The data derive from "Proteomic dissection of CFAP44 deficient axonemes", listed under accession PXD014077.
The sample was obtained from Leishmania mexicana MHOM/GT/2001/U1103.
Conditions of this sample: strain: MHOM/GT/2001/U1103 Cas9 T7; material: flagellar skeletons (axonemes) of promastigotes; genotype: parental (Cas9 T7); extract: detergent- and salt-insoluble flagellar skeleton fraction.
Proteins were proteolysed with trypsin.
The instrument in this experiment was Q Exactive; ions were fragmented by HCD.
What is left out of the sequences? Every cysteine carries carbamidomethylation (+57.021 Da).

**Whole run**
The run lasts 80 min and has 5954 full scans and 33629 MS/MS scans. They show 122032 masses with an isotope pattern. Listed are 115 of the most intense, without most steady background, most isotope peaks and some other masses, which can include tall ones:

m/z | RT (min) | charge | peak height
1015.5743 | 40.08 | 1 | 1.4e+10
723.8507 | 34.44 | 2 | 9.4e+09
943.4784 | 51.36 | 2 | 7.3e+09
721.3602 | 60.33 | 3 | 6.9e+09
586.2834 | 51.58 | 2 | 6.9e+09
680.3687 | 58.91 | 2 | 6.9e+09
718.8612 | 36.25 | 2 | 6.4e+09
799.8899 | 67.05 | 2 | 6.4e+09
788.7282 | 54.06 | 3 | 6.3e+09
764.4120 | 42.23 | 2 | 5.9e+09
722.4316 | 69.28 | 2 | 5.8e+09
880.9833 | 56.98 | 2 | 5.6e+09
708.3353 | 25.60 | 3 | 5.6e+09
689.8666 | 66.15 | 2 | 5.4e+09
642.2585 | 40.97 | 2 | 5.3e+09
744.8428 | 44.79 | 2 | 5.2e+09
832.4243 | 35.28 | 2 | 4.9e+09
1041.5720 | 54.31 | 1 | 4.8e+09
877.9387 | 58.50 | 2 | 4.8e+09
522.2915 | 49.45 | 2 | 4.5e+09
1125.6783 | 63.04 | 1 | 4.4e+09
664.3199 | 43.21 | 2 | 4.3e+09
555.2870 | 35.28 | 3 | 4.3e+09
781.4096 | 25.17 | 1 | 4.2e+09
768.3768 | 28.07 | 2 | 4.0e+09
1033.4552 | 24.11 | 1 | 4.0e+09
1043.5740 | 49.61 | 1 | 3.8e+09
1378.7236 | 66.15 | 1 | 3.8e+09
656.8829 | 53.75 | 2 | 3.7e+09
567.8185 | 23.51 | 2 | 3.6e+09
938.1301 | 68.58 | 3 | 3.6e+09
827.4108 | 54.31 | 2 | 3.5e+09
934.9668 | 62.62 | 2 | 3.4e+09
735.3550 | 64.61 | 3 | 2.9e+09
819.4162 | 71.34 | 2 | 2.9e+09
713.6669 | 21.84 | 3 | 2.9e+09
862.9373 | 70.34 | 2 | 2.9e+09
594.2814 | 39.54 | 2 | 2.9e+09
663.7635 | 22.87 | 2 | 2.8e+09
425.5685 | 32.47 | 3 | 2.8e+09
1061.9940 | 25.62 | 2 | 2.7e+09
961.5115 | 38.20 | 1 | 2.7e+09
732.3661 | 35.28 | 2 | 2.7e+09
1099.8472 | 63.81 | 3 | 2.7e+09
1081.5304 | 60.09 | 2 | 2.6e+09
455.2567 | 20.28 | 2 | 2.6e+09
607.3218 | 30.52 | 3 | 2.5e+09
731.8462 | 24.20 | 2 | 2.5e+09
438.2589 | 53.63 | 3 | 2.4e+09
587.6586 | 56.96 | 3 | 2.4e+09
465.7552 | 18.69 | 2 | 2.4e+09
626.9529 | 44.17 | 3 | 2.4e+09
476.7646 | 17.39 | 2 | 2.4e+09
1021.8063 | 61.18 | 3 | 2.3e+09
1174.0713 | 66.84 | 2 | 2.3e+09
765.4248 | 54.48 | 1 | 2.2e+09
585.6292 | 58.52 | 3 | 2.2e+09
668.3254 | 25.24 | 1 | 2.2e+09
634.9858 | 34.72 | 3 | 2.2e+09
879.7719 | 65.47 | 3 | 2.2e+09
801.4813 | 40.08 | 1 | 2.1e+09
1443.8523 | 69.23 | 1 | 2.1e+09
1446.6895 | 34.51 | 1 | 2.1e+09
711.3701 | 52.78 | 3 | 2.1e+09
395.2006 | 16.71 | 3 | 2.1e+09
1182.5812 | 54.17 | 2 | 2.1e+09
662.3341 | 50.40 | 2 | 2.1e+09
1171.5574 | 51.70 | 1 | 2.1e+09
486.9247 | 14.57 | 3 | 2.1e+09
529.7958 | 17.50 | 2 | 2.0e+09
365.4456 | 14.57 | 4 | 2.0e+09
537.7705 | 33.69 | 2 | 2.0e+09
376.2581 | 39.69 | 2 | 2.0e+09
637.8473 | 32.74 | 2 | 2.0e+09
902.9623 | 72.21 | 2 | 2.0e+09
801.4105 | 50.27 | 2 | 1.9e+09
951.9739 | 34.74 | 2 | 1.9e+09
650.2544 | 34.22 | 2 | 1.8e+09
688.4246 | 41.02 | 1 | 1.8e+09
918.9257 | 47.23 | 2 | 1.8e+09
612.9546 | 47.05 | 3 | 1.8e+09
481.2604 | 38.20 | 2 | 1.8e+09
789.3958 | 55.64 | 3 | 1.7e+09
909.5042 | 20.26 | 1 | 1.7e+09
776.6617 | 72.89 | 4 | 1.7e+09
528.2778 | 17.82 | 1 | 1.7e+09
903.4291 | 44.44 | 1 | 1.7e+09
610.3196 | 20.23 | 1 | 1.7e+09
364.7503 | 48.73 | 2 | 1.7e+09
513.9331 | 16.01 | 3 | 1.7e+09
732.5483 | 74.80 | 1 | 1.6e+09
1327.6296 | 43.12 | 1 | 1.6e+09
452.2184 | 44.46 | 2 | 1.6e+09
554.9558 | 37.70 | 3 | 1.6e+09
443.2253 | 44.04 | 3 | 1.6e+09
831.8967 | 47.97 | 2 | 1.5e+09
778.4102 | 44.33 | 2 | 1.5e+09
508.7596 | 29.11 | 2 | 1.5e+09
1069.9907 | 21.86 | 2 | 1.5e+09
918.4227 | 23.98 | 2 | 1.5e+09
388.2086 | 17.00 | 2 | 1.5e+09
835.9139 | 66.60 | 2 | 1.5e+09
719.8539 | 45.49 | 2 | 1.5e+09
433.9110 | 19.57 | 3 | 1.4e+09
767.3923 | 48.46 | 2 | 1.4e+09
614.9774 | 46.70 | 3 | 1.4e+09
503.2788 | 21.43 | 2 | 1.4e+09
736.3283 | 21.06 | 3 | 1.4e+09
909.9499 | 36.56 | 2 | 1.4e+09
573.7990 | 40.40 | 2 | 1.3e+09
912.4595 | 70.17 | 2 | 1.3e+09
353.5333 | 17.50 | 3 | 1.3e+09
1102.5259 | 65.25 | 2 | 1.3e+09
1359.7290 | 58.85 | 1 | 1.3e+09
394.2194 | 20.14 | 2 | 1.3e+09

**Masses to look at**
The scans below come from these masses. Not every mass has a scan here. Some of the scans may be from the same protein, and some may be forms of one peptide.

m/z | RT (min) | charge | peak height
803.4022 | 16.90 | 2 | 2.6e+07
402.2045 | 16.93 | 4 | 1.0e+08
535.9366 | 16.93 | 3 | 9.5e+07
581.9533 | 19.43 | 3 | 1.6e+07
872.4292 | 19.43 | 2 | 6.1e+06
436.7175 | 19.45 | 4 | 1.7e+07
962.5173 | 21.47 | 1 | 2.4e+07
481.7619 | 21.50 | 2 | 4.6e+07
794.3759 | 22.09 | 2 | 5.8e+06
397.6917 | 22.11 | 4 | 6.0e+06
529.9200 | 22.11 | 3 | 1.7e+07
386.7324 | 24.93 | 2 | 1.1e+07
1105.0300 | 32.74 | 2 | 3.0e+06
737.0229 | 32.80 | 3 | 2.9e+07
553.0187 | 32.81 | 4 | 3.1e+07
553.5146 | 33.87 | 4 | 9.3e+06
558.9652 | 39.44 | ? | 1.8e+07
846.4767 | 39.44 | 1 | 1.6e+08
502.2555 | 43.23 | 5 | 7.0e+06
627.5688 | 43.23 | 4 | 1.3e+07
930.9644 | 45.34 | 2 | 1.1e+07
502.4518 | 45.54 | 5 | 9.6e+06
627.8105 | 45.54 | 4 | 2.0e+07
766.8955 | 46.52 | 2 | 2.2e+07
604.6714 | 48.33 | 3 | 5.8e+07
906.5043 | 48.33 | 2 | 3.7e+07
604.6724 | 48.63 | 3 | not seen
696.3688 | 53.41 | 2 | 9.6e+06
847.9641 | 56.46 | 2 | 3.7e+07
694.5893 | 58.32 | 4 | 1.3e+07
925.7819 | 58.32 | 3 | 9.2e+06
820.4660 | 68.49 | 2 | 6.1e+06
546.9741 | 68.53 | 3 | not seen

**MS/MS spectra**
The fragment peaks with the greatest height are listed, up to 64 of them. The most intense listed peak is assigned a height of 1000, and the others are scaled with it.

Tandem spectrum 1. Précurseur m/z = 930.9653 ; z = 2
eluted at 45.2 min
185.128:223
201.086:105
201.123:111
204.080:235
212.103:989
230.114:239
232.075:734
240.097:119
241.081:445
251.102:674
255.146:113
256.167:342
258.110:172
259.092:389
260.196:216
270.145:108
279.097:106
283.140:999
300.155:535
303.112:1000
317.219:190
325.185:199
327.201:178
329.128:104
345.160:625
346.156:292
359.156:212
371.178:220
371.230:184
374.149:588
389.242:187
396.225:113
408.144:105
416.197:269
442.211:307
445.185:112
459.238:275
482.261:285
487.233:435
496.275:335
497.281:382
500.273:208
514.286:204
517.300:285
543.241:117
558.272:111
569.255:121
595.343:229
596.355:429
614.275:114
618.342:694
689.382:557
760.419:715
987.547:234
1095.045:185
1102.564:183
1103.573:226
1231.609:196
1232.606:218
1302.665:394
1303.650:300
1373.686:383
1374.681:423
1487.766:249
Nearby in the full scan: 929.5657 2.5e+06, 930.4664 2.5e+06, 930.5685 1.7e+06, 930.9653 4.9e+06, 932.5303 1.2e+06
Peptide call: AACALAAEDNIAATQELK via the M+1 peak, 99%
Annotated peaks:
256.167,int ALA
260.196,y2
303.112,b3
327.201,int ALAA
345.160,int CAL
346.156,a4
359.156,int TQE
371.230,y3-H2O
374.149,b4
389.242,y3
416.197,int ACAL
459.238,a5
487.233,b5
500.273,y4-NH3
517.300,y4
558.272,b6
618.342,y5
689.382,y6
760.419,y7
987.547,y9
1102.564,y10
1103.573,y10 M+1
1231.609,y11
1232.606,y11 M+1
1302.665,y12
1373.686,y13
1374.681,y13 M+1

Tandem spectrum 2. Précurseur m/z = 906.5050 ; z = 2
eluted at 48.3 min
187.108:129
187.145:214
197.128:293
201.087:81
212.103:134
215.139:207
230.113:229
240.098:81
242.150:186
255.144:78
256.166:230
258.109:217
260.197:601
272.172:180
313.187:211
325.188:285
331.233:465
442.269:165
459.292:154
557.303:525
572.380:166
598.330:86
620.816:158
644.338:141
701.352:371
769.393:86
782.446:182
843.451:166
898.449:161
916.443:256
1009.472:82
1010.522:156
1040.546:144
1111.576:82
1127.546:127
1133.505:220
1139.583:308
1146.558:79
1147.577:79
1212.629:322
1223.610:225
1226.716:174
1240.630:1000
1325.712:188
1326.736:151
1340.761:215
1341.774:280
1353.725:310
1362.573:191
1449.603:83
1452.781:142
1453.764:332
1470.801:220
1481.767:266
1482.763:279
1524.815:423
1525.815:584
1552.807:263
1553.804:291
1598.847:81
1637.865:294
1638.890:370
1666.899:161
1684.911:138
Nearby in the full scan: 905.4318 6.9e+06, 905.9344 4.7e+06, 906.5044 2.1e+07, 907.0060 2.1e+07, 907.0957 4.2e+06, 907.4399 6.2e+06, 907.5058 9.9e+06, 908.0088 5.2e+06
Peptide call: LTQENNALRAEIQALK, 99%
Annotated peaks:
187.145,a2
197.128,b2-H2O
215.139,b2
260.197,y2
313.187,int IQA
325.188,b3-H2O
331.233,y3
442.269,y4-NH3
459.292,y4
572.380,y5
620.816,b11(2+)
1040.546,b9
1111.576,b10
1212.629,a11
1223.610,b11-NH3
1226.716,y11
1240.630,b11
1340.761,y12
1341.774,y12 M+1
1452.781,y13-NH3
1453.764,a13
1481.767,b13
1482.763,b13 M+1
1524.815,a14
1525.815,a14 M+1
1552.807,b14
1553.804,b14 M+1

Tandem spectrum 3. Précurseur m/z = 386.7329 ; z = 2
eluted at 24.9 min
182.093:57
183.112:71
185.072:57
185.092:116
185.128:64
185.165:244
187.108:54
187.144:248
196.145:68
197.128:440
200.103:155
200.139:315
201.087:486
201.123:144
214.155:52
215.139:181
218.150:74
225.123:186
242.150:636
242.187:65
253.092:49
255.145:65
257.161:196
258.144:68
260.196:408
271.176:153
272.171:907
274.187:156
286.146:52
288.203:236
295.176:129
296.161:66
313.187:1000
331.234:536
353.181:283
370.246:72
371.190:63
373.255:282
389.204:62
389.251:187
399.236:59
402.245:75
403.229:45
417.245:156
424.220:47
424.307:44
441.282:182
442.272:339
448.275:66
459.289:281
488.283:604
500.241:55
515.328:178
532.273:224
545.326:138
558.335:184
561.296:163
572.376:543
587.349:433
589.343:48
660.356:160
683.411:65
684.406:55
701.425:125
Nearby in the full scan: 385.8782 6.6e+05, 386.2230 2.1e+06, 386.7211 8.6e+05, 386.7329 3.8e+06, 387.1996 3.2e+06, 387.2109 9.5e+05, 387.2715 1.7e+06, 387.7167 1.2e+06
Against scan 2, this peptide measures about 1039.54 Da lighter. The peaks in common include scan 2's y2, y3, y4 and y5. Shifted by that mass: that scan's b11 to 201.087 (b2 here).
Peptide call: AEIQALK, 98%
Annotated peaks:
201.087,b2
242.187,y2-H2O
260.196,y2
296.161,b3-H2O
313.187,int IQA
331.234,y3
353.181,int EIQ-H2O
371.190,int EIQ
424.220,b4-H2O
441.282,y4-H2O
459.289,y4
572.376,y5
683.411,y6-H2O
701.425,y6

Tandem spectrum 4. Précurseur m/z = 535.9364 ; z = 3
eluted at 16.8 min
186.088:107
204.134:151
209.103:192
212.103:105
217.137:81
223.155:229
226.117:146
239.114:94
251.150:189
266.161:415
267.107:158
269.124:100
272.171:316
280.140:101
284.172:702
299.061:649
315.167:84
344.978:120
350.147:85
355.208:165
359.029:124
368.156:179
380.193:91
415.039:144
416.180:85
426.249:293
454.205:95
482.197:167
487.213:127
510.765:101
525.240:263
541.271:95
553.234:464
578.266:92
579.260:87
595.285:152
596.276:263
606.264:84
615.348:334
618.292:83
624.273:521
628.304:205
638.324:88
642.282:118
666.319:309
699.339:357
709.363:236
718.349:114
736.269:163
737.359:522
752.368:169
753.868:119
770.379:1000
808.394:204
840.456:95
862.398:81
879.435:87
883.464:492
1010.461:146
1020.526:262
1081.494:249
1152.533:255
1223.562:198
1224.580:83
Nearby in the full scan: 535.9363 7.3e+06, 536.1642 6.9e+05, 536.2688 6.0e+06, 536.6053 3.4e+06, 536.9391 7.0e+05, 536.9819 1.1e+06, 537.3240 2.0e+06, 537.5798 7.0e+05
Peptide call: VAANTEHIAASDAAHK, 99%
Annotated peaks:
266.161,y2-H2O
280.140,int AAH
284.172,y2
350.147,int TEH-H2O
355.208,y3
368.156,int TEH
380.193,int EHI
416.180,int ANTE
426.249,y4
482.197,int NTEH
510.765,y10(2+)
541.271,y5
628.304,y6
699.339,y7
718.349,y14(2+)
752.368,y8-H2O
753.868,y15(2+)
770.379,y8
883.464,y9
1020.526,y10

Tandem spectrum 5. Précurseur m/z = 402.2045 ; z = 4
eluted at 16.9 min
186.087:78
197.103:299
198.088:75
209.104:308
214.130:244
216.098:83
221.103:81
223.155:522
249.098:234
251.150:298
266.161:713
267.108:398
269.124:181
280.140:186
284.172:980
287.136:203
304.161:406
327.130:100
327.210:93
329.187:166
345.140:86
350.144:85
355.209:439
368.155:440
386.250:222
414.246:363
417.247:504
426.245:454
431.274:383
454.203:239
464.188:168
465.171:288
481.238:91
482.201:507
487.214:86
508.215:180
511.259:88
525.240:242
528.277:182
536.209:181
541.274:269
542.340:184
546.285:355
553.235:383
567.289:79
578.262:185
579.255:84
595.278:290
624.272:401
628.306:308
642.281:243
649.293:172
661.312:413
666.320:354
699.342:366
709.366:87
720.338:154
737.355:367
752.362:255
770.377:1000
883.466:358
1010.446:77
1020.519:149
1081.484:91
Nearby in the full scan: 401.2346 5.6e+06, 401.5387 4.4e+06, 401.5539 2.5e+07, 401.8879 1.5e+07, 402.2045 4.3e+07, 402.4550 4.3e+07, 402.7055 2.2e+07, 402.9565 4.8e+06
Same neutral mass as scan 4, at another charge and at about the same time. Shared peaks include that scan's y3, y4, y5, y6, y7, y8, y9 and y10.
Peptide call: VAANTEHIAASDAAHK, 99%
Annotated peaks:
266.161,y2-H2O
269.124,int ANT-H2O
280.140,int AAH
284.172,y2
287.136,int ANT
327.130,int NTE-H2O
345.140,int NTE
350.144,int TEH-H2O
355.209,y3
368.155,int TEH
426.245,y4
481.238,b10-NH3(2+)
482.201,int NTEH
541.274,y5
628.306,y6
699.342,y7
752.362,y8-H2O
770.377,y8
883.466,y9
1020.519,y10
Probable co-eluting peptide: GRLSKDEIER [z=3] - b2 214.130, y2 304.161, b4 414.246, y3 417.247, b5 542.340, y4 546.285, y5 661.312

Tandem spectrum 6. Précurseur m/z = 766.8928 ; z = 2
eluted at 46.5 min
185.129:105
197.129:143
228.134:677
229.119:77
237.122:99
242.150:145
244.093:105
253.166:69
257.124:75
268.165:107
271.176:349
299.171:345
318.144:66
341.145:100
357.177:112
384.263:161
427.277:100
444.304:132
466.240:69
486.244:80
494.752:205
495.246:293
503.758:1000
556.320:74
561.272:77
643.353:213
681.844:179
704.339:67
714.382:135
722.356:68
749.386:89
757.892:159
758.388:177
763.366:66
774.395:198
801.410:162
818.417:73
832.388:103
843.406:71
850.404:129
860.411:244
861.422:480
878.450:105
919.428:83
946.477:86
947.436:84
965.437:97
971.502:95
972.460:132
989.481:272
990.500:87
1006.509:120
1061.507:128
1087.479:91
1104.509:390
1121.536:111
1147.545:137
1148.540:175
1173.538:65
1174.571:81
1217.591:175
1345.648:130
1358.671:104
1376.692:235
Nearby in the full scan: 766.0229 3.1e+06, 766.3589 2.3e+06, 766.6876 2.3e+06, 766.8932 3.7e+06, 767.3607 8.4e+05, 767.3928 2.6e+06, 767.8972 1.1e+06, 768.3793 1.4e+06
Peptide call: GLGALDQSMSELRR, 90%
Annotated peaks:
185.129,int AL
228.134,b3
229.119,int LD
242.150,int LGA
244.093,int DQ
271.176,a4
299.171,b4
357.177,int LDQ
427.277,y3-NH3
444.304,y3
494.752,y8-H2O(2+)
495.246,y8-NH3(2+)
503.758,y8(2+)
556.320,y4-NH3
561.272,y9(2+)
643.353,y5-NH3
681.844,y12(2+)
757.892,precursor-H2O(2+)
758.388,precursor-NH3(2+)
774.395,y6-NH3
861.422,y7-NH3
878.450,y7
989.481,y8-NH3
1006.509,y8
1104.509,y9-NH3
1121.536,y9
1217.591,y10-NH3
1345.648,y12-NH3
1358.671,b13

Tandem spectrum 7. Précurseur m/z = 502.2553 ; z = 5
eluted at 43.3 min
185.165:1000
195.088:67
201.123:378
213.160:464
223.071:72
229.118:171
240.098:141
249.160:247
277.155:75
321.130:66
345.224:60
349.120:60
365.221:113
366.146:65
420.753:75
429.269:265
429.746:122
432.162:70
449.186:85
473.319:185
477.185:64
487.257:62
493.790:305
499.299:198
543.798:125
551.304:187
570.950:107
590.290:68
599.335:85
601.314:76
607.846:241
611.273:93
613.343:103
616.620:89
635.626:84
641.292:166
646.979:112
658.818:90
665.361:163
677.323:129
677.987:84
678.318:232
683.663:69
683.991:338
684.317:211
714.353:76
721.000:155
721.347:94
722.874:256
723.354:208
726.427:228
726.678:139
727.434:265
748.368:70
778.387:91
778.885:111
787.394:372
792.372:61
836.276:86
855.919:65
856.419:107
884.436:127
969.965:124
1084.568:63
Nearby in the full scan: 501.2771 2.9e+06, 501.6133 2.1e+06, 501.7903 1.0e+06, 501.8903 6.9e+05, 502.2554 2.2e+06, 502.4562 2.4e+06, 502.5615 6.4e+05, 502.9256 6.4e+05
Peptide call: VLVEQGNGHEDDIDEIRDRLGK, 99%
Annotated peaks:
185.165,a2
195.088,int GH
201.123,int VE-CO
213.160,b2
229.118,int VE
420.753,y7-NH3(2+)
429.269,y7(2+)
473.319,y4
493.790,y8(2+)
551.304,y9(2+)
570.950,y14(3+)
599.335,y10-NH3(2+)
607.846,y10(2+)
646.979,y17(3+)
665.361,y11(2+)
714.353,y12-NH3(2+)
722.874,y12(2+)
778.387,y13-H2O(2+)
778.885,y13-NH3(2+)
787.394,y13(2+)
855.919,y14(2+)
856.419,y14(2+) M+1
884.436,y15(2+)
969.965,y17(2+)
1084.568,y9-NH3

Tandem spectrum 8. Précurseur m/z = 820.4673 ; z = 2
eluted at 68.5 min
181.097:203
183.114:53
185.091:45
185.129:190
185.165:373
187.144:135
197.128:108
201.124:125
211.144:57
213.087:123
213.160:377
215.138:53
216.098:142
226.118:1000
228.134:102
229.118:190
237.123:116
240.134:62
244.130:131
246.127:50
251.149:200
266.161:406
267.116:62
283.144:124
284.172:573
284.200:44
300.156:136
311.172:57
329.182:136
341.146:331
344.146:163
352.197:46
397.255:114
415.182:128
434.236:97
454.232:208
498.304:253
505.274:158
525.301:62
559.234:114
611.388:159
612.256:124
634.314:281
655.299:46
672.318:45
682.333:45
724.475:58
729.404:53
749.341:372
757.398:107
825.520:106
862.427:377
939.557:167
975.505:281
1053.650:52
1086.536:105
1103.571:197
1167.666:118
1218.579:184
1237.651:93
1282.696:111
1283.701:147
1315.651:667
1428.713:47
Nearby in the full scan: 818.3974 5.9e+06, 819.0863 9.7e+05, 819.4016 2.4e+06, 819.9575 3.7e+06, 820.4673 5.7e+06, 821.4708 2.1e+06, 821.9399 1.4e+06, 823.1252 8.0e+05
Peptide call: ATALDDLNTLLTIHK via the M+1 peak, 90%
Annotated peaks:
226.118,b3-H2O
244.130,b3
266.161,y2-H2O
284.172,y2
300.156,int ALD
311.172,int LNT-H2O
329.182,int LNT
344.146,int LDD
352.197,int TIH
397.255,y3
415.182,int ALDD
454.232,b5-H2O
498.304,y4
611.388,y5
682.333,b7-H2O
724.475,y6
825.520,y7
939.557,y8
1167.666,y10
1282.696,y11
1283.701,y11 M+1

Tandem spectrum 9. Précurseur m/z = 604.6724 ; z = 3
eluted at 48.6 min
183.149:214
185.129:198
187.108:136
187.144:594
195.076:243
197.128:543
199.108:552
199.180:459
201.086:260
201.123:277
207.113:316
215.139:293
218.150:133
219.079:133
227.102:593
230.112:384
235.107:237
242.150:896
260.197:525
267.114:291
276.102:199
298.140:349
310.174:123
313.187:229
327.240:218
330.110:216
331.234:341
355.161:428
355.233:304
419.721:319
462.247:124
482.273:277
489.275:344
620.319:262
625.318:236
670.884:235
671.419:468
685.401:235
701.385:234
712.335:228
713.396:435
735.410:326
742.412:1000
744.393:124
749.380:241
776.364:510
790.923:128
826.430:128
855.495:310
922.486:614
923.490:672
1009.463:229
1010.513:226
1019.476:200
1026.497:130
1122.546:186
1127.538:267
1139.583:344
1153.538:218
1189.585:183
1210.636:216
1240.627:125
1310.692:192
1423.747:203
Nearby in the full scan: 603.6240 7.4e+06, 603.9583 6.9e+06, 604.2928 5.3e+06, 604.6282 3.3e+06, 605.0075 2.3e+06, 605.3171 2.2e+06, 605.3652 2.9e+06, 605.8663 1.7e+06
The same neutral mass as scan 2, in a different charge state and at about the same time. Recurring here: scan 2's b2, b11, y2 and y3.
Peptide call: LTQENNALRAEIQALK, 90%
Annotated peaks:
187.144,a2
197.128,b2-H2O
215.139,b2
260.197,y2
331.234,y3
670.884,y12(2+)
735.410,y13(2+)
790.923,y14-NH3(2+)
1240.627,b11

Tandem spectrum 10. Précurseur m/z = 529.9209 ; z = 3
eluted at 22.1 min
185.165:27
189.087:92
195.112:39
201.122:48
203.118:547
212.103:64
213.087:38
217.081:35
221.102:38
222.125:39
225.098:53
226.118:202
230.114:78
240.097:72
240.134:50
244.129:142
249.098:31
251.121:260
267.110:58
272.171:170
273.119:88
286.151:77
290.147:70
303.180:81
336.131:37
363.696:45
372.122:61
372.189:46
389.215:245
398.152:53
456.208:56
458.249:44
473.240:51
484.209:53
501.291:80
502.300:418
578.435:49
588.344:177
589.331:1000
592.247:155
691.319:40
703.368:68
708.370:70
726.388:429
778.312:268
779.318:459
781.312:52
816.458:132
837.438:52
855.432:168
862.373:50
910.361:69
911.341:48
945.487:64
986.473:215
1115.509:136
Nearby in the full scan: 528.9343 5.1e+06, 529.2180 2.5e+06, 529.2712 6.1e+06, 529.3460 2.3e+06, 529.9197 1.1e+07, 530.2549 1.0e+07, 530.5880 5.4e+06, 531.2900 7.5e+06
Peptide call: TDKQEMEHSLVDR, 99%
Annotated peaks:
189.087,a2
195.112,y3(2+)
201.122,int SL
217.081,b2
225.098,int HS
244.129,int DK
249.098,int EH-H2O
267.110,int EH
273.119,y2-NH3
290.147,y2
363.696,y6(2+)
372.189,y3-NH3
389.215,y3
398.152,int MEH
456.208,b4-NH3
473.240,b4
502.300,y4
589.331,y5
708.370,y6-H2O
726.388,y6
855.432,y7
862.373,b7
986.473,y8
1115.509,y9

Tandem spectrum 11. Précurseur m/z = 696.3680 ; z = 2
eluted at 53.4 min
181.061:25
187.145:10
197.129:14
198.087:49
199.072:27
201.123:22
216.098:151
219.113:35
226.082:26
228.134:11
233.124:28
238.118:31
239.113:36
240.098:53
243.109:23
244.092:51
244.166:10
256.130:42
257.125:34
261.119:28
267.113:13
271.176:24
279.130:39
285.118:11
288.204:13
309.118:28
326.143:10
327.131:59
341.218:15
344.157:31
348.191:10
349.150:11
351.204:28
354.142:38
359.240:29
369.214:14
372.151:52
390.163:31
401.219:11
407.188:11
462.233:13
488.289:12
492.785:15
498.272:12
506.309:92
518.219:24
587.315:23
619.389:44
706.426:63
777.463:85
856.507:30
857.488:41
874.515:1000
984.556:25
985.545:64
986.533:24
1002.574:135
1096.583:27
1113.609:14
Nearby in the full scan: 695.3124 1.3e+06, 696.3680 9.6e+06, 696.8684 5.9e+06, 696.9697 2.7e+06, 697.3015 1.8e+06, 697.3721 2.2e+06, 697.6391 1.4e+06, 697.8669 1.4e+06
Peptide call: SSSQQPASIFALR, 99%
Annotated peaks:
198.087,int SQ-H2O
201.123,int SI
216.098,int SQ
219.113,int FA
238.118,int PAS-H2O
244.092,b3-H2O
256.130,int PAS
257.125,int QQ
271.176,y2-NH3
288.204,y2
344.157,int SQQ
348.191,int SIF
359.240,y3
369.214,int PASI
372.151,b4-H2O
390.163,b4
492.785,y9-H2O(2+)
506.309,y4
518.219,b5
587.315,int PASIFA
619.389,y5
706.426,y6
777.463,y7
856.507,y8-H2O
857.488,y8-NH3
874.515,y8
984.556,y9-H2O
985.545,y9-NH3
1002.574,y9
1113.609,y10-NH3

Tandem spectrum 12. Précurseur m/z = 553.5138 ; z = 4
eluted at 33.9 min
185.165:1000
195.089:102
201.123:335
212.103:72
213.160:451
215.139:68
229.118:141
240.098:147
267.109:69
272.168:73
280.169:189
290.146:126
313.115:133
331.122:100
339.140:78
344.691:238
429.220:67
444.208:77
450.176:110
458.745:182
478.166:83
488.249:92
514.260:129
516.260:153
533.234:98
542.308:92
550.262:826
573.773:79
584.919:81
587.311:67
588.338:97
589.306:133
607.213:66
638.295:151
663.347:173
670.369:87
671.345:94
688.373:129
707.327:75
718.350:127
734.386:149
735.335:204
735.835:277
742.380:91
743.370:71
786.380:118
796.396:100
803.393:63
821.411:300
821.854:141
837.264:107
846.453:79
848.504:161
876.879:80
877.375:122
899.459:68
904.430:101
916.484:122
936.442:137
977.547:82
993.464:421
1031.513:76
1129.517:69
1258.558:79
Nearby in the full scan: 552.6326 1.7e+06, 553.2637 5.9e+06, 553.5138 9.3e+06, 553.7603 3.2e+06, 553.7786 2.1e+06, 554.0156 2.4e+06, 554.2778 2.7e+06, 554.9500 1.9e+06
Peptide call: VLVEQGN[Deamidated]GHEDDIDEIRDR via the M+1 peak, 85%; alternatively VLVEQ[Deamidated]GNGHEDDIDEIRDR via the M+1 peak, 5%
Annotated peaks for the leading candidate:
185.165,a2
213.160,b2
280.169,y4(2+)
290.146,y2
344.691,y5(2+)
429.220,y3-NH3
458.745,y7(2+)
514.260,int DEIR
516.260,y8(2+)
542.308,y4-NH3
573.773,y9(2+)
638.295,y10(2+)
670.369,y5-H2O
671.345,y5-NH3
688.373,y5
735.335,y12(2+)
735.835,y12(2+) M+1
786.380,y6-NH3
876.879,y15-NH3(2+)
877.375,y15-NH3(2+) M+1
899.459,y7-NH3
916.484,y7
1031.513,y8
1129.517,y9-NH3
1258.558,y10-NH3

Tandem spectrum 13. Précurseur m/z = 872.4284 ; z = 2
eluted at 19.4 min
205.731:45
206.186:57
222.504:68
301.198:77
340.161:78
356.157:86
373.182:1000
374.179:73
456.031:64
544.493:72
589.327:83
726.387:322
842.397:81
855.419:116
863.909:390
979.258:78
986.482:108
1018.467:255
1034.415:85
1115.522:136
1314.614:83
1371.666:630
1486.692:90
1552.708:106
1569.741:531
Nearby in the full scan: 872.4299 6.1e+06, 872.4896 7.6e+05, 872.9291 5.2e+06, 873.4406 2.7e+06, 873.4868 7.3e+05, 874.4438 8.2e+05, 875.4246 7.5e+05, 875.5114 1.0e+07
Relative to scan 10, this peptide measures about 156.10 Da heavier. Recurring here: that scan's y5, y6, y7, y8 and y9. Moved by the same mass: scan 10's b2 to 373.182 (b3 here), b7 to 1018.467 (b8 here).
Peptide call: RTDKQEMEHSLVDR, 99%
Annotated peaks:
356.157,b3-NH3
373.182,b3
589.327,y5
726.387,y6
855.419,y7
863.909,precursor-NH3(2+)
986.482,y8
1018.467,b8
1115.522,y9
1371.666,y11
1486.692,y12
1552.708,b13-NH3
1569.741,b13

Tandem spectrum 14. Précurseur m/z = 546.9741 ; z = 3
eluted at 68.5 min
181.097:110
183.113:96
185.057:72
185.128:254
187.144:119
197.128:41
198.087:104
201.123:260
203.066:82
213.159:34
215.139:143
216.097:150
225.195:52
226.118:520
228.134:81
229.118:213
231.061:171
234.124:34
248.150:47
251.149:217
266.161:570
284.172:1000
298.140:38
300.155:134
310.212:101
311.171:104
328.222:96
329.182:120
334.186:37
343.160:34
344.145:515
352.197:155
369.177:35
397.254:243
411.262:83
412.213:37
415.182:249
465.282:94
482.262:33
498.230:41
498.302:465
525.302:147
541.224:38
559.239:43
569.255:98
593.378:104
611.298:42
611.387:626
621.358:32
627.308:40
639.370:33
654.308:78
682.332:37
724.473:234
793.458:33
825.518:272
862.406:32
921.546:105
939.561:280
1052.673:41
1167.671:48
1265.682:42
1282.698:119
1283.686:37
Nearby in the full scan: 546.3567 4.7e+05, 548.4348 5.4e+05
Peptide call: ATALDDLNTLLTIHK, 99%
Annotated peaks:
185.128,int AL
187.144,int TL-CO
197.128,int TL-H2O
198.087,int NT-H2O
201.123,int LD-CO
203.066,int DD-CO
215.139,int TL
216.097,int NT
226.118,b3-H2O
228.134,int LN
229.118,int LD
231.061,int DD
251.149,int IH
266.161,y2-H2O
284.172,y2
300.155,int ALD
310.212,int TLL-H2O
311.171,int LNT-H2O
328.222,int TLL
329.182,int LNT
334.186,int TIH-H2O
343.160,int DLN
344.145,int LDD
352.197,int TIH
397.254,y3
415.182,int ALDD
465.282,int LTIH
498.302,y4
569.255,b6-H2O
593.378,y5-H2O
611.387,y5
724.473,y6
825.518,y7
921.546,y8-H2O
939.561,y8
1167.671,y10
1265.682,y11-NH3
1282.698,y11

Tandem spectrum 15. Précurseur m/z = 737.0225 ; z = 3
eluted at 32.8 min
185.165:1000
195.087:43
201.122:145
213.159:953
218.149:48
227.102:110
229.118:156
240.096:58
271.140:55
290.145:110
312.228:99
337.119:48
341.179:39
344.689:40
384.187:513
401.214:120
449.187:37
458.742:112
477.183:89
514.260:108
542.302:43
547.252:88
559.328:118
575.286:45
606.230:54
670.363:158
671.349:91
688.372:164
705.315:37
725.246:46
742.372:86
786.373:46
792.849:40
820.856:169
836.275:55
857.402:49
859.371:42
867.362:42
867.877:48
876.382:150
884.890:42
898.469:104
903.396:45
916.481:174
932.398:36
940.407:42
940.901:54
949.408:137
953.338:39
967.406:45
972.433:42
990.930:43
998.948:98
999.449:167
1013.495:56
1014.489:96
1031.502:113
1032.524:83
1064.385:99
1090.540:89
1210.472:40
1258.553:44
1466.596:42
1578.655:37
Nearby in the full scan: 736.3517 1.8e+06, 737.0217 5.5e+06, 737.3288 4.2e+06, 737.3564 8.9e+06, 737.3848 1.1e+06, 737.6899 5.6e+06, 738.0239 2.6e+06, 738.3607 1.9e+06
Compared with scan 7, the neutral mass is about 298.19 Da lighter. The peaks in common include scan 7's b2. Moved by the same mass, divided by the ion's charge: that scan's y8(2+) to 344.689 (y5(2+) here), y10(2+) to 458.742 (y7(2+) here), y17(2+) to 820.856 (y14(2+) here).
Peptide call: VLVEQGNGHEDDIDEIRDR, 99%
Annotated peaks:
185.165,a2
195.087,int GH
201.122,int VE-CO
213.159,b2
229.118,int VE
290.145,y2
312.228,b3
344.689,y5(2+)
458.742,y7(2+)
514.260,int DEIR
542.302,y4-NH3
559.328,y4
670.363,y5-H2O
671.349,y5-NH3
688.372,y5
786.373,y6-NH3
820.856,y14(2+)
876.382,y15-NH3(2+)
884.890,y15(2+)
898.469,y7-H2O
916.481,y7
940.407,y16-H2O(2+)
940.901,y16-NH3(2+)
949.408,y16(2+)
998.948,y17(2+)
999.449,y17(2+) M+1
1013.495,y8-H2O
1014.489,y8-NH3
1031.502,y8
1258.553,y10-NH3

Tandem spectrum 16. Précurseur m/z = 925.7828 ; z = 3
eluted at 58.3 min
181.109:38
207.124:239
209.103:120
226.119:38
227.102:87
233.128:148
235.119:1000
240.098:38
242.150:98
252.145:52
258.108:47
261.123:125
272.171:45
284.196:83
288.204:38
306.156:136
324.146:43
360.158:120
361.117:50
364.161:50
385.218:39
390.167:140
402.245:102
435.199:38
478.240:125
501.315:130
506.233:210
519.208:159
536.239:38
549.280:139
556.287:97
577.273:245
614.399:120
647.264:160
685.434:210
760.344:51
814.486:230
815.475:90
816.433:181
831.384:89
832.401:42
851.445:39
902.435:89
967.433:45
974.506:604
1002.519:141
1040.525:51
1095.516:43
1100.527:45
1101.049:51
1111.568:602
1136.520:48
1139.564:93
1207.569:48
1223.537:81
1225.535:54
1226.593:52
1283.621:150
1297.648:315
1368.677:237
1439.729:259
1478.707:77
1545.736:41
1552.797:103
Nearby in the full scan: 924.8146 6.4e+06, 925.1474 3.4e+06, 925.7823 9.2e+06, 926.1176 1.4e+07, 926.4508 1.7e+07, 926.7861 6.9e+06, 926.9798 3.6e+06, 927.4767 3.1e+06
Peptide call: AAEPHAPYEEQLAAWHCEALVNLR, 99%
Annotated peaks:
181.109,int HA-CO
207.124,int PH-CO
209.103,int HA
227.102,int EP
233.128,int PY-CO
235.119,int PH
240.098,int EQ-H2O
242.150,int QL
258.108,int EQ
261.123,int PY
284.196,int ALV
288.204,y2
306.156,int PHA
324.146,int WH
361.117,int CEA
364.161,int EPH
385.218,y3-NH3
390.167,int PYE
402.245,y3
435.199,int AEPH
478.240,a5
501.315,y4
506.233,b5
519.208,int PYEE
549.280,a6
556.287,y9(2+)
577.273,b6
614.399,y5
647.264,int PYEEQ
685.434,y6
814.486,y7
974.506,y8
1111.568,y9
1223.537,b11
1297.648,y10
1368.677,y11
1439.729,y12
1478.707,b14
1552.797,y13

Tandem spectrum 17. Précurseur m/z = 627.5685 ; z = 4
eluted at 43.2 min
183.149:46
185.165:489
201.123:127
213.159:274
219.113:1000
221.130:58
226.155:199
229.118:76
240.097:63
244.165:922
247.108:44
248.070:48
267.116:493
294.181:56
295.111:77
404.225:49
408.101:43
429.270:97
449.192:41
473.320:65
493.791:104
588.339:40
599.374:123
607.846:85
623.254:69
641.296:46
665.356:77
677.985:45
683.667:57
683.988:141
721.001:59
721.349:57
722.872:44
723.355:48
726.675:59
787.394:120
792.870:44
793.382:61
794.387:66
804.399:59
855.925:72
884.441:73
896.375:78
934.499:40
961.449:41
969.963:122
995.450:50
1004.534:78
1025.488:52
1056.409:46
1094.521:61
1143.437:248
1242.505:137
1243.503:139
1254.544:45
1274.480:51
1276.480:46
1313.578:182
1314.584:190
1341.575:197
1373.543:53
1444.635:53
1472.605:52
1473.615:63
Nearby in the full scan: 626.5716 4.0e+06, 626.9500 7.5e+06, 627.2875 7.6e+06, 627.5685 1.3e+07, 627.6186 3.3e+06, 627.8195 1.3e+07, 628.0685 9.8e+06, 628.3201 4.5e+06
The same neutral mass as scan 7, at another charge and at about the same time. Recurring here: that scan's y8(2+), y10(2+), y11(2+), y12(2+), y13(2+), y14(2+), y15(2+) and y17(2+).
Peptide call: VLVEQGNGHEDDIDEIRDRLGK, 99%
Annotated peaks:
185.165,a2
213.159,b2
429.270,y7(2+)
473.320,y4
493.791,y8(2+)
607.846,y10(2+)
665.356,y11(2+)
722.872,y12(2+)
787.394,y13(2+)
855.925,y14(2+)
884.441,y15(2+)
961.449,y17-NH3(2+)
969.963,y17(2+)
1025.488,y18-NH3(2+)

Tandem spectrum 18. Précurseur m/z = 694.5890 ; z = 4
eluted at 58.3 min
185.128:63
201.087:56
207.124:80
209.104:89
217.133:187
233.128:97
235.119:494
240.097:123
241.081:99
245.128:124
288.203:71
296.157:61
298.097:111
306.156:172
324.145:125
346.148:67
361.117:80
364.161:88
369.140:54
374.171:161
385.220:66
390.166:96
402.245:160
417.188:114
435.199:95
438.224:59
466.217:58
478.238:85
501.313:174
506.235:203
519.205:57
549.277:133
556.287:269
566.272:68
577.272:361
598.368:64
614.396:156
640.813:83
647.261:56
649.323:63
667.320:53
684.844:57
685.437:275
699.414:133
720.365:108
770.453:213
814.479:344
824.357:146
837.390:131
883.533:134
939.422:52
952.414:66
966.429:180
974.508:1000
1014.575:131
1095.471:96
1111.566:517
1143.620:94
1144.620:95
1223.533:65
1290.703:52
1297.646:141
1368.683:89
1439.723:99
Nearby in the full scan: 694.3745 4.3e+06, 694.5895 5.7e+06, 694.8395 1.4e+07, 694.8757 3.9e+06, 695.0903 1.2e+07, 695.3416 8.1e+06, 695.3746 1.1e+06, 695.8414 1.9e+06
Same neutral mass as scan 16, in a different charge state and at about the same time. Recurring here: that scan's y6, y7, y8, y9, y9(2+), y10, y11 and y12.
Peptide call: AAEPHAPYEEQLAAWHCEALVNLR, 99%
Annotated peaks:
185.128,int LA
201.087,int AE
207.124,int PH-CO
209.104,int HA
235.119,int PH
288.203,y2
298.097,int HC
306.156,int PHA
324.145,int WH
346.148,int EPH-H2O
361.117,int CEA
364.161,int EPH
385.220,y3-NH3
390.166,int PYE
402.245,y3
435.199,int AEPH
466.217,int AAWH
478.238,a5
501.313,y4
506.235,b5
519.205,int PYEE
549.277,a6
556.287,y9(2+)
566.272,int PHAPY
577.272,b6
614.396,y5
640.813,y10-NH3(2+)
649.323,y10(2+)
684.844,y11(2+)
685.437,y6
720.365,y12(2+)
814.479,y7
837.390,b8
966.429,b9
974.508,y8
1095.471,b10
1111.566,y9
1223.533,b11
1297.646,y10
1368.683,y11
1439.723,y12

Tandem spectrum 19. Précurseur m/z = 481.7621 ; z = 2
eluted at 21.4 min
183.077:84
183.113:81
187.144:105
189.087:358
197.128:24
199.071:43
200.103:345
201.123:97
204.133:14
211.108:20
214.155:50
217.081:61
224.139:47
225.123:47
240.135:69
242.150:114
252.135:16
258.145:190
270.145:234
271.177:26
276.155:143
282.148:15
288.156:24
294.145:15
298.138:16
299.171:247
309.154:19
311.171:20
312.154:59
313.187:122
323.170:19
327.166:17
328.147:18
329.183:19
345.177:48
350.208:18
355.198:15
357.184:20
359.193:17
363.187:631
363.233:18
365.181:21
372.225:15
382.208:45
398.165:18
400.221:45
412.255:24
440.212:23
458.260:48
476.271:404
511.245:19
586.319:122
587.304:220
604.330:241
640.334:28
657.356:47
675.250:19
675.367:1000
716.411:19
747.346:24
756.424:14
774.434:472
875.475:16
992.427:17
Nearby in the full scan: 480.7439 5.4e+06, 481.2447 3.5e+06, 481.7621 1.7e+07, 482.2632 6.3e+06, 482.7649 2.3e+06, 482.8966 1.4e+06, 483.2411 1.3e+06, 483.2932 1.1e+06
Peptide call: STVAQLSEK, 99%
Annotated peaks:
183.113,int TV-H2O
189.087,b2
199.071,int SE-H2O
200.103,int AQ
201.123,int TV
214.155,int QL-CO
217.081,int SE
242.150,int QL
258.145,y2-H2O
270.145,b3-H2O
276.155,y2
288.156,b3
299.171,int VAQ
313.187,int AQL
329.183,y6-H2O(2+)
345.177,y3-H2O
359.193,b4
363.187,y3
400.221,int TVAQ
412.255,int VAQL
458.260,y4-H2O
476.271,y4
586.319,y5-H2O
587.304,y5-NH3
604.330,y5
657.356,y6-H2O
675.367,y6
756.424,y7-H2O
774.434,y7

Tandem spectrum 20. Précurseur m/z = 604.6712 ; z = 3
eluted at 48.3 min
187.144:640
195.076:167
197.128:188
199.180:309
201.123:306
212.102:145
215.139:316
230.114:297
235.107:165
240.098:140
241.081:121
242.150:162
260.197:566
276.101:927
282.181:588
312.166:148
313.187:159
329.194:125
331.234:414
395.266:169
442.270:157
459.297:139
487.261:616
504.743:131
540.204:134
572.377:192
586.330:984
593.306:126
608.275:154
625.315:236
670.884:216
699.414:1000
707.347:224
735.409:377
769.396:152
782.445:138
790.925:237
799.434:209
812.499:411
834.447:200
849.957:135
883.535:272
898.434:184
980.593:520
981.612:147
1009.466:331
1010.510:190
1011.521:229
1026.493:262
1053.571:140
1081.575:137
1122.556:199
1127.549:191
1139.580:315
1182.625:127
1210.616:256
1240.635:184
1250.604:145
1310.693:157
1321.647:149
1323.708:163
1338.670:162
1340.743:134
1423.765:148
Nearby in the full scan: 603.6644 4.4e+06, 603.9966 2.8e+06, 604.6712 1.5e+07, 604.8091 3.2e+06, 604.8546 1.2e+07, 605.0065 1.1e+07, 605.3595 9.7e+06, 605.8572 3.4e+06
The same precursor as scan 9 and at about the same time. Recurring here: scan 9's b2, b11, y2, y3, y12(2+) and y13(2+).
Peptide call: LTQENNALRAEIQALK, 99%
Annotated peaks:
187.144,a2
197.128,b2-H2O
215.139,b2
260.197,y2
313.187,int IQA
331.234,y3
442.270,y4-NH3
459.297,y4
572.377,y5
670.884,y12(2+)
735.409,y13(2+)
790.925,y14-NH3(2+)
799.434,y14(2+)
849.957,y15(2+)
1240.635,b11
Probable co-eluting peptide: EVPAIIVGTPGR [z=2] - y3 329.194, y5 487.261, y6 586.330, y7 699.414, y8 812.499, y9 883.535, y10 980.593

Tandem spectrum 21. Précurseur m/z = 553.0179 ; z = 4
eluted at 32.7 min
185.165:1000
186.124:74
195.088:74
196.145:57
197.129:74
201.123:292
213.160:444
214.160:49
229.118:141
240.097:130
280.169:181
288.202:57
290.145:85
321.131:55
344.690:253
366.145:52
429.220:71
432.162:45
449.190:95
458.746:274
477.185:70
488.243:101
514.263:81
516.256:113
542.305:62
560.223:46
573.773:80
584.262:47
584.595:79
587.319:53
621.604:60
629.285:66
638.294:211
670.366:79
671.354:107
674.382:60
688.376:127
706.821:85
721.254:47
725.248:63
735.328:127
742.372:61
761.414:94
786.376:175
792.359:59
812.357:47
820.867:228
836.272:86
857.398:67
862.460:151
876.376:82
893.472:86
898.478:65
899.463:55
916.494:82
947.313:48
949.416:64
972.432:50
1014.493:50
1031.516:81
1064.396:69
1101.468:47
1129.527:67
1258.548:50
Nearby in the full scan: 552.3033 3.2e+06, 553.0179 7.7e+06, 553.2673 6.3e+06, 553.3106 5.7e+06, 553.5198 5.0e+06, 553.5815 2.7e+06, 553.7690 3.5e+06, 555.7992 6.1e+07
The same neutral mass as scan 15, at another charge and at about the same time. Recurring here: that scan's y2, y5, y5(2+), y7, y7(2+), y8, y14(2+) and y16(2+).
Peptide call: VLVEQGNGHEDDIDEIRDR, 99%
Annotated peaks:
185.165,a2
195.088,int GH
201.123,int VE-CO
213.160,b2
229.118,int VE
280.169,y4(2+)
290.145,y2
344.690,y5(2+)
429.220,y3-NH3
458.746,y7(2+)
514.263,int DEIR
516.256,y8(2+)
542.305,y4-NH3
573.773,y9(2+)
629.285,y10-H2O(2+)
638.294,y10(2+)
670.366,y5-H2O
671.354,y5-NH3
688.376,y5
706.821,y11(2+)
735.328,y12(2+)
786.376,y6-NH3
792.359,y13(2+)
812.357,y14-NH3(2+)
820.867,y14(2+)
876.376,y15-NH3(2+)
898.478,y7-H2O
899.463,y7-NH3
916.494,y7
949.416,y16(2+)
1014.493,y8-NH3
1031.516,y8
1258.548,y10-NH3

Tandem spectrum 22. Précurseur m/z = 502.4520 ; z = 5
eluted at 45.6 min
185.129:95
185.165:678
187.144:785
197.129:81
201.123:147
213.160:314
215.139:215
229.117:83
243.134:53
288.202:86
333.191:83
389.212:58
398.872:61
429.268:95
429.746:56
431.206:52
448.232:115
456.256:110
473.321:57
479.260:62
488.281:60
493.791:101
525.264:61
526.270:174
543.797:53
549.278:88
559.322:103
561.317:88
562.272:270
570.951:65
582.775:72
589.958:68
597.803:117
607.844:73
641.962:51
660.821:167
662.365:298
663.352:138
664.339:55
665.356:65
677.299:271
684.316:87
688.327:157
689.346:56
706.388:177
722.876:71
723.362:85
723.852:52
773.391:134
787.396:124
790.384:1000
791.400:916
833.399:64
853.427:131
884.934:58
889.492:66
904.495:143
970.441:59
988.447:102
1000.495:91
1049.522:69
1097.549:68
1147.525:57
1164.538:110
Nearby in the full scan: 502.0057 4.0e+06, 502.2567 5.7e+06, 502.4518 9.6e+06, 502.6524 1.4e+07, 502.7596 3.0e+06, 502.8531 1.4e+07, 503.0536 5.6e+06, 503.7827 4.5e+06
Relative to scan 17, this peptide measures about 0.98 Da heavier. The peaks in common include that scan's b2, y4, y7(2+), y8(2+), y10(2+), y11(2+), y12(2+) and y13(2+). Moved by the same mass, divided by the ion's charge: scan 17's y17(2+) to 970.441.
Peptide call: VLVEQGN[Deamidated]GHEDDIDEIRDRLGK, 85%
Annotated peaks:
185.165,a2
213.160,b2
429.268,y7(2+)
473.321,y4
493.791,y8(2+)
525.264,y13(3+)
570.951,y14(3+)
589.958,y15(3+)
607.844,y10(2+)
665.356,y11(2+)
722.876,y12(2+)
723.362,b7-H2O
787.396,y13(2+)
970.441,y17(2+)

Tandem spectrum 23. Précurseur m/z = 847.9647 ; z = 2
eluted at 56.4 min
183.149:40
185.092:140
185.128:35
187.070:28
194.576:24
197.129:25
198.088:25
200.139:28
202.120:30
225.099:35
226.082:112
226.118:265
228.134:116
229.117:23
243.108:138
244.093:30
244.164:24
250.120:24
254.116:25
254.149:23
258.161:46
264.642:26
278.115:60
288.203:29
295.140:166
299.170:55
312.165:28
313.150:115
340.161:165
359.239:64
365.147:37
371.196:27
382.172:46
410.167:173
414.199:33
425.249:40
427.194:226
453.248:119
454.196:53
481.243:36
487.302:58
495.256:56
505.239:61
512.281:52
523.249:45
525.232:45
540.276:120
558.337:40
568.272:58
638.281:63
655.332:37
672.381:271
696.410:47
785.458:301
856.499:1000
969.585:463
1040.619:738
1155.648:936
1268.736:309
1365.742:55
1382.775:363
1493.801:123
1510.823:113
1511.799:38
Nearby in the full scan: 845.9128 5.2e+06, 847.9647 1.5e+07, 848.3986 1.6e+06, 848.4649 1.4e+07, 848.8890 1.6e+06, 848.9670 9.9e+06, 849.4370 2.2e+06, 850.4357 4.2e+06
Peptide call: SPQNLDAIALNAQALR, 99%
Annotated peaks:
185.092,b2
185.128,int AI
187.070,int DA
200.139,int NL-CO
226.118,int PQ
228.134,int NL
229.117,int LD
243.108,int QN
288.203,y2
295.140,b3-H2O
299.170,int ALN
313.150,b3
340.161,int PQN
359.239,y3
410.167,b4-NH3
414.199,int NLDA
427.194,b4
453.248,int PQNL
487.302,y4
512.281,a5
523.249,b5-NH3
540.276,b5
558.337,y5
568.272,int PQNLD
638.281,b6-NH3
672.381,y6
785.458,y7
856.499,y8
969.585,y9
1040.619,y10
1155.648,y11
1268.736,y12
1365.742,y13-NH3
1382.775,y13
1493.801,y14-NH3
1510.823,y14

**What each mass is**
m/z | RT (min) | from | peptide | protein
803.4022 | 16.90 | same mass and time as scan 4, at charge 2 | VAANTEHIAASDAAHK | Uncharacterized protein (E9ALX2)
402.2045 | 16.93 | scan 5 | VAANTEHIAASDAAHK | Uncharacterized protein (E9ALX2)
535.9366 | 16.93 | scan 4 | VAANTEHIAASDAAHK | Uncharacterized protein (E9ALX2)
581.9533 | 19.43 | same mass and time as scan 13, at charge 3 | RTDKQEMEHSLVDR | Uncharacterized protein (E9ALX2)
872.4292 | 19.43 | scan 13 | RTDKQEMEHSLVDR | Uncharacterized protein (E9ALX2)
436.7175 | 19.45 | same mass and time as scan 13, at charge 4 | RTDKQEMEHSLVDR | Uncharacterized protein (E9ALX2)
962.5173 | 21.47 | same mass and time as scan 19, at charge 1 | STVAQLSEK | Uncharacterized protein (E9ALX2)
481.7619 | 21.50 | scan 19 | STVAQLSEK | Uncharacterized protein (E9ALX2)
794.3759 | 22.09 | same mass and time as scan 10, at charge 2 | TDKQEMEHSLVDR | Uncharacterized protein (E9ALX2)
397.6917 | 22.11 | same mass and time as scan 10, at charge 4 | TDKQEMEHSLVDR | Uncharacterized protein (E9ALX2)
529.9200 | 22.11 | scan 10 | TDKQEMEHSLVDR | Uncharacterized protein (E9ALX2)
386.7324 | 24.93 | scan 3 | AEIQALK | Uncharacterized protein (E9ALX2)
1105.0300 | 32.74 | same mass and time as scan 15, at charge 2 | VLVEQGNGHEDDIDEIRDR | Uncharacterized protein (E9ALX2)
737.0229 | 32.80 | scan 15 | VLVEQGNGHEDDIDEIRDR | Uncharacterized protein (E9ALX2)
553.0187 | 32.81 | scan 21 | VLVEQGNGHEDDIDEIRDR | Uncharacterized protein (E9ALX2)
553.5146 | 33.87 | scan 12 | VLVEQGN[Deamidated]GHEDDIDEIRDR via the M+1 peak | Uncharacterized protein (E9ALX2)
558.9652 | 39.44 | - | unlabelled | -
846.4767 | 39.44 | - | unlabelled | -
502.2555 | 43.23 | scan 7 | VLVEQGNGHEDDIDEIRDRLGK | Uncharacterized protein (E9ALX2)
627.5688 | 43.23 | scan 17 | VLVEQGNGHEDDIDEIRDRLGK | Uncharacterized protein (E9ALX2)
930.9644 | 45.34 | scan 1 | AACALAAEDNIAATQELK via the M+1 peak | J domain-containing protein (E9APY1)
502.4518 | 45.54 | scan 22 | VLVEQGN[Deamidated]GHEDDIDEIRDRLGK | Uncharacterized protein (E9ALX2)
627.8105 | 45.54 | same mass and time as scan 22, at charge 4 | VLVEQGN[Deamidated]GHEDDIDEIRDRLGK | Uncharacterized protein (E9ALX2)
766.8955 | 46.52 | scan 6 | GLGALDQSMSELRR | J domain-containing protein (E9APY1)
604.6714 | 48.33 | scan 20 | LTQENNALRAEIQALK | Uncharacterized protein (E9ALX2)
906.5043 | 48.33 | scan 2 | LTQENNALRAEIQALK | Uncharacterized protein (E9ALX2)
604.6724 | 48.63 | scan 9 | LTQENNALRAEIQALK | Uncharacterized protein (E9ALX2)
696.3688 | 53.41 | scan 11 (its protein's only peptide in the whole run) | SSSQQPASIFALR | Uncharacterized protein (E9APF7) (rests on one peptide)
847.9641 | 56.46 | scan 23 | SPQNLDAIALNAQALR | J domain-containing protein (E9APY1)
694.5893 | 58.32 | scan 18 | AAEPHAPYEEQLAAWHCEALVNLR | J domain-containing protein (E9APY1)
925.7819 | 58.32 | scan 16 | AAEPHAPYEEQLAAWHCEALVNLR | J domain-containing protein (E9APY1)
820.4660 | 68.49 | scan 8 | ATALDDLNTLLTIHK via the M+1 peak | J domain-containing protein (E9APY1)
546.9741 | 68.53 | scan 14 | ATALDDLNTLLTIHK | J domain-containing protein (E9APY1)

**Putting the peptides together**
- Scans 1, 6, 8, 14, 16, 18 and 23: 5 peptides of J domain-containing protein (LMXM_14_1330, E9APY1). These scans cover residues 103-117, 229-246, 252-281 and 330-353 of its 569 residues.
- Scans 2, 3, 4, 5, 7, 9, 10, 12, 13, 15, 17, 19, 20, 21 and 22: 8 peptides of Uncharacterized protein (LMXM_08_29_1000, E9ALX2). These scans cover residues 32-69, 87-111 and 173-186 of its 628 residues.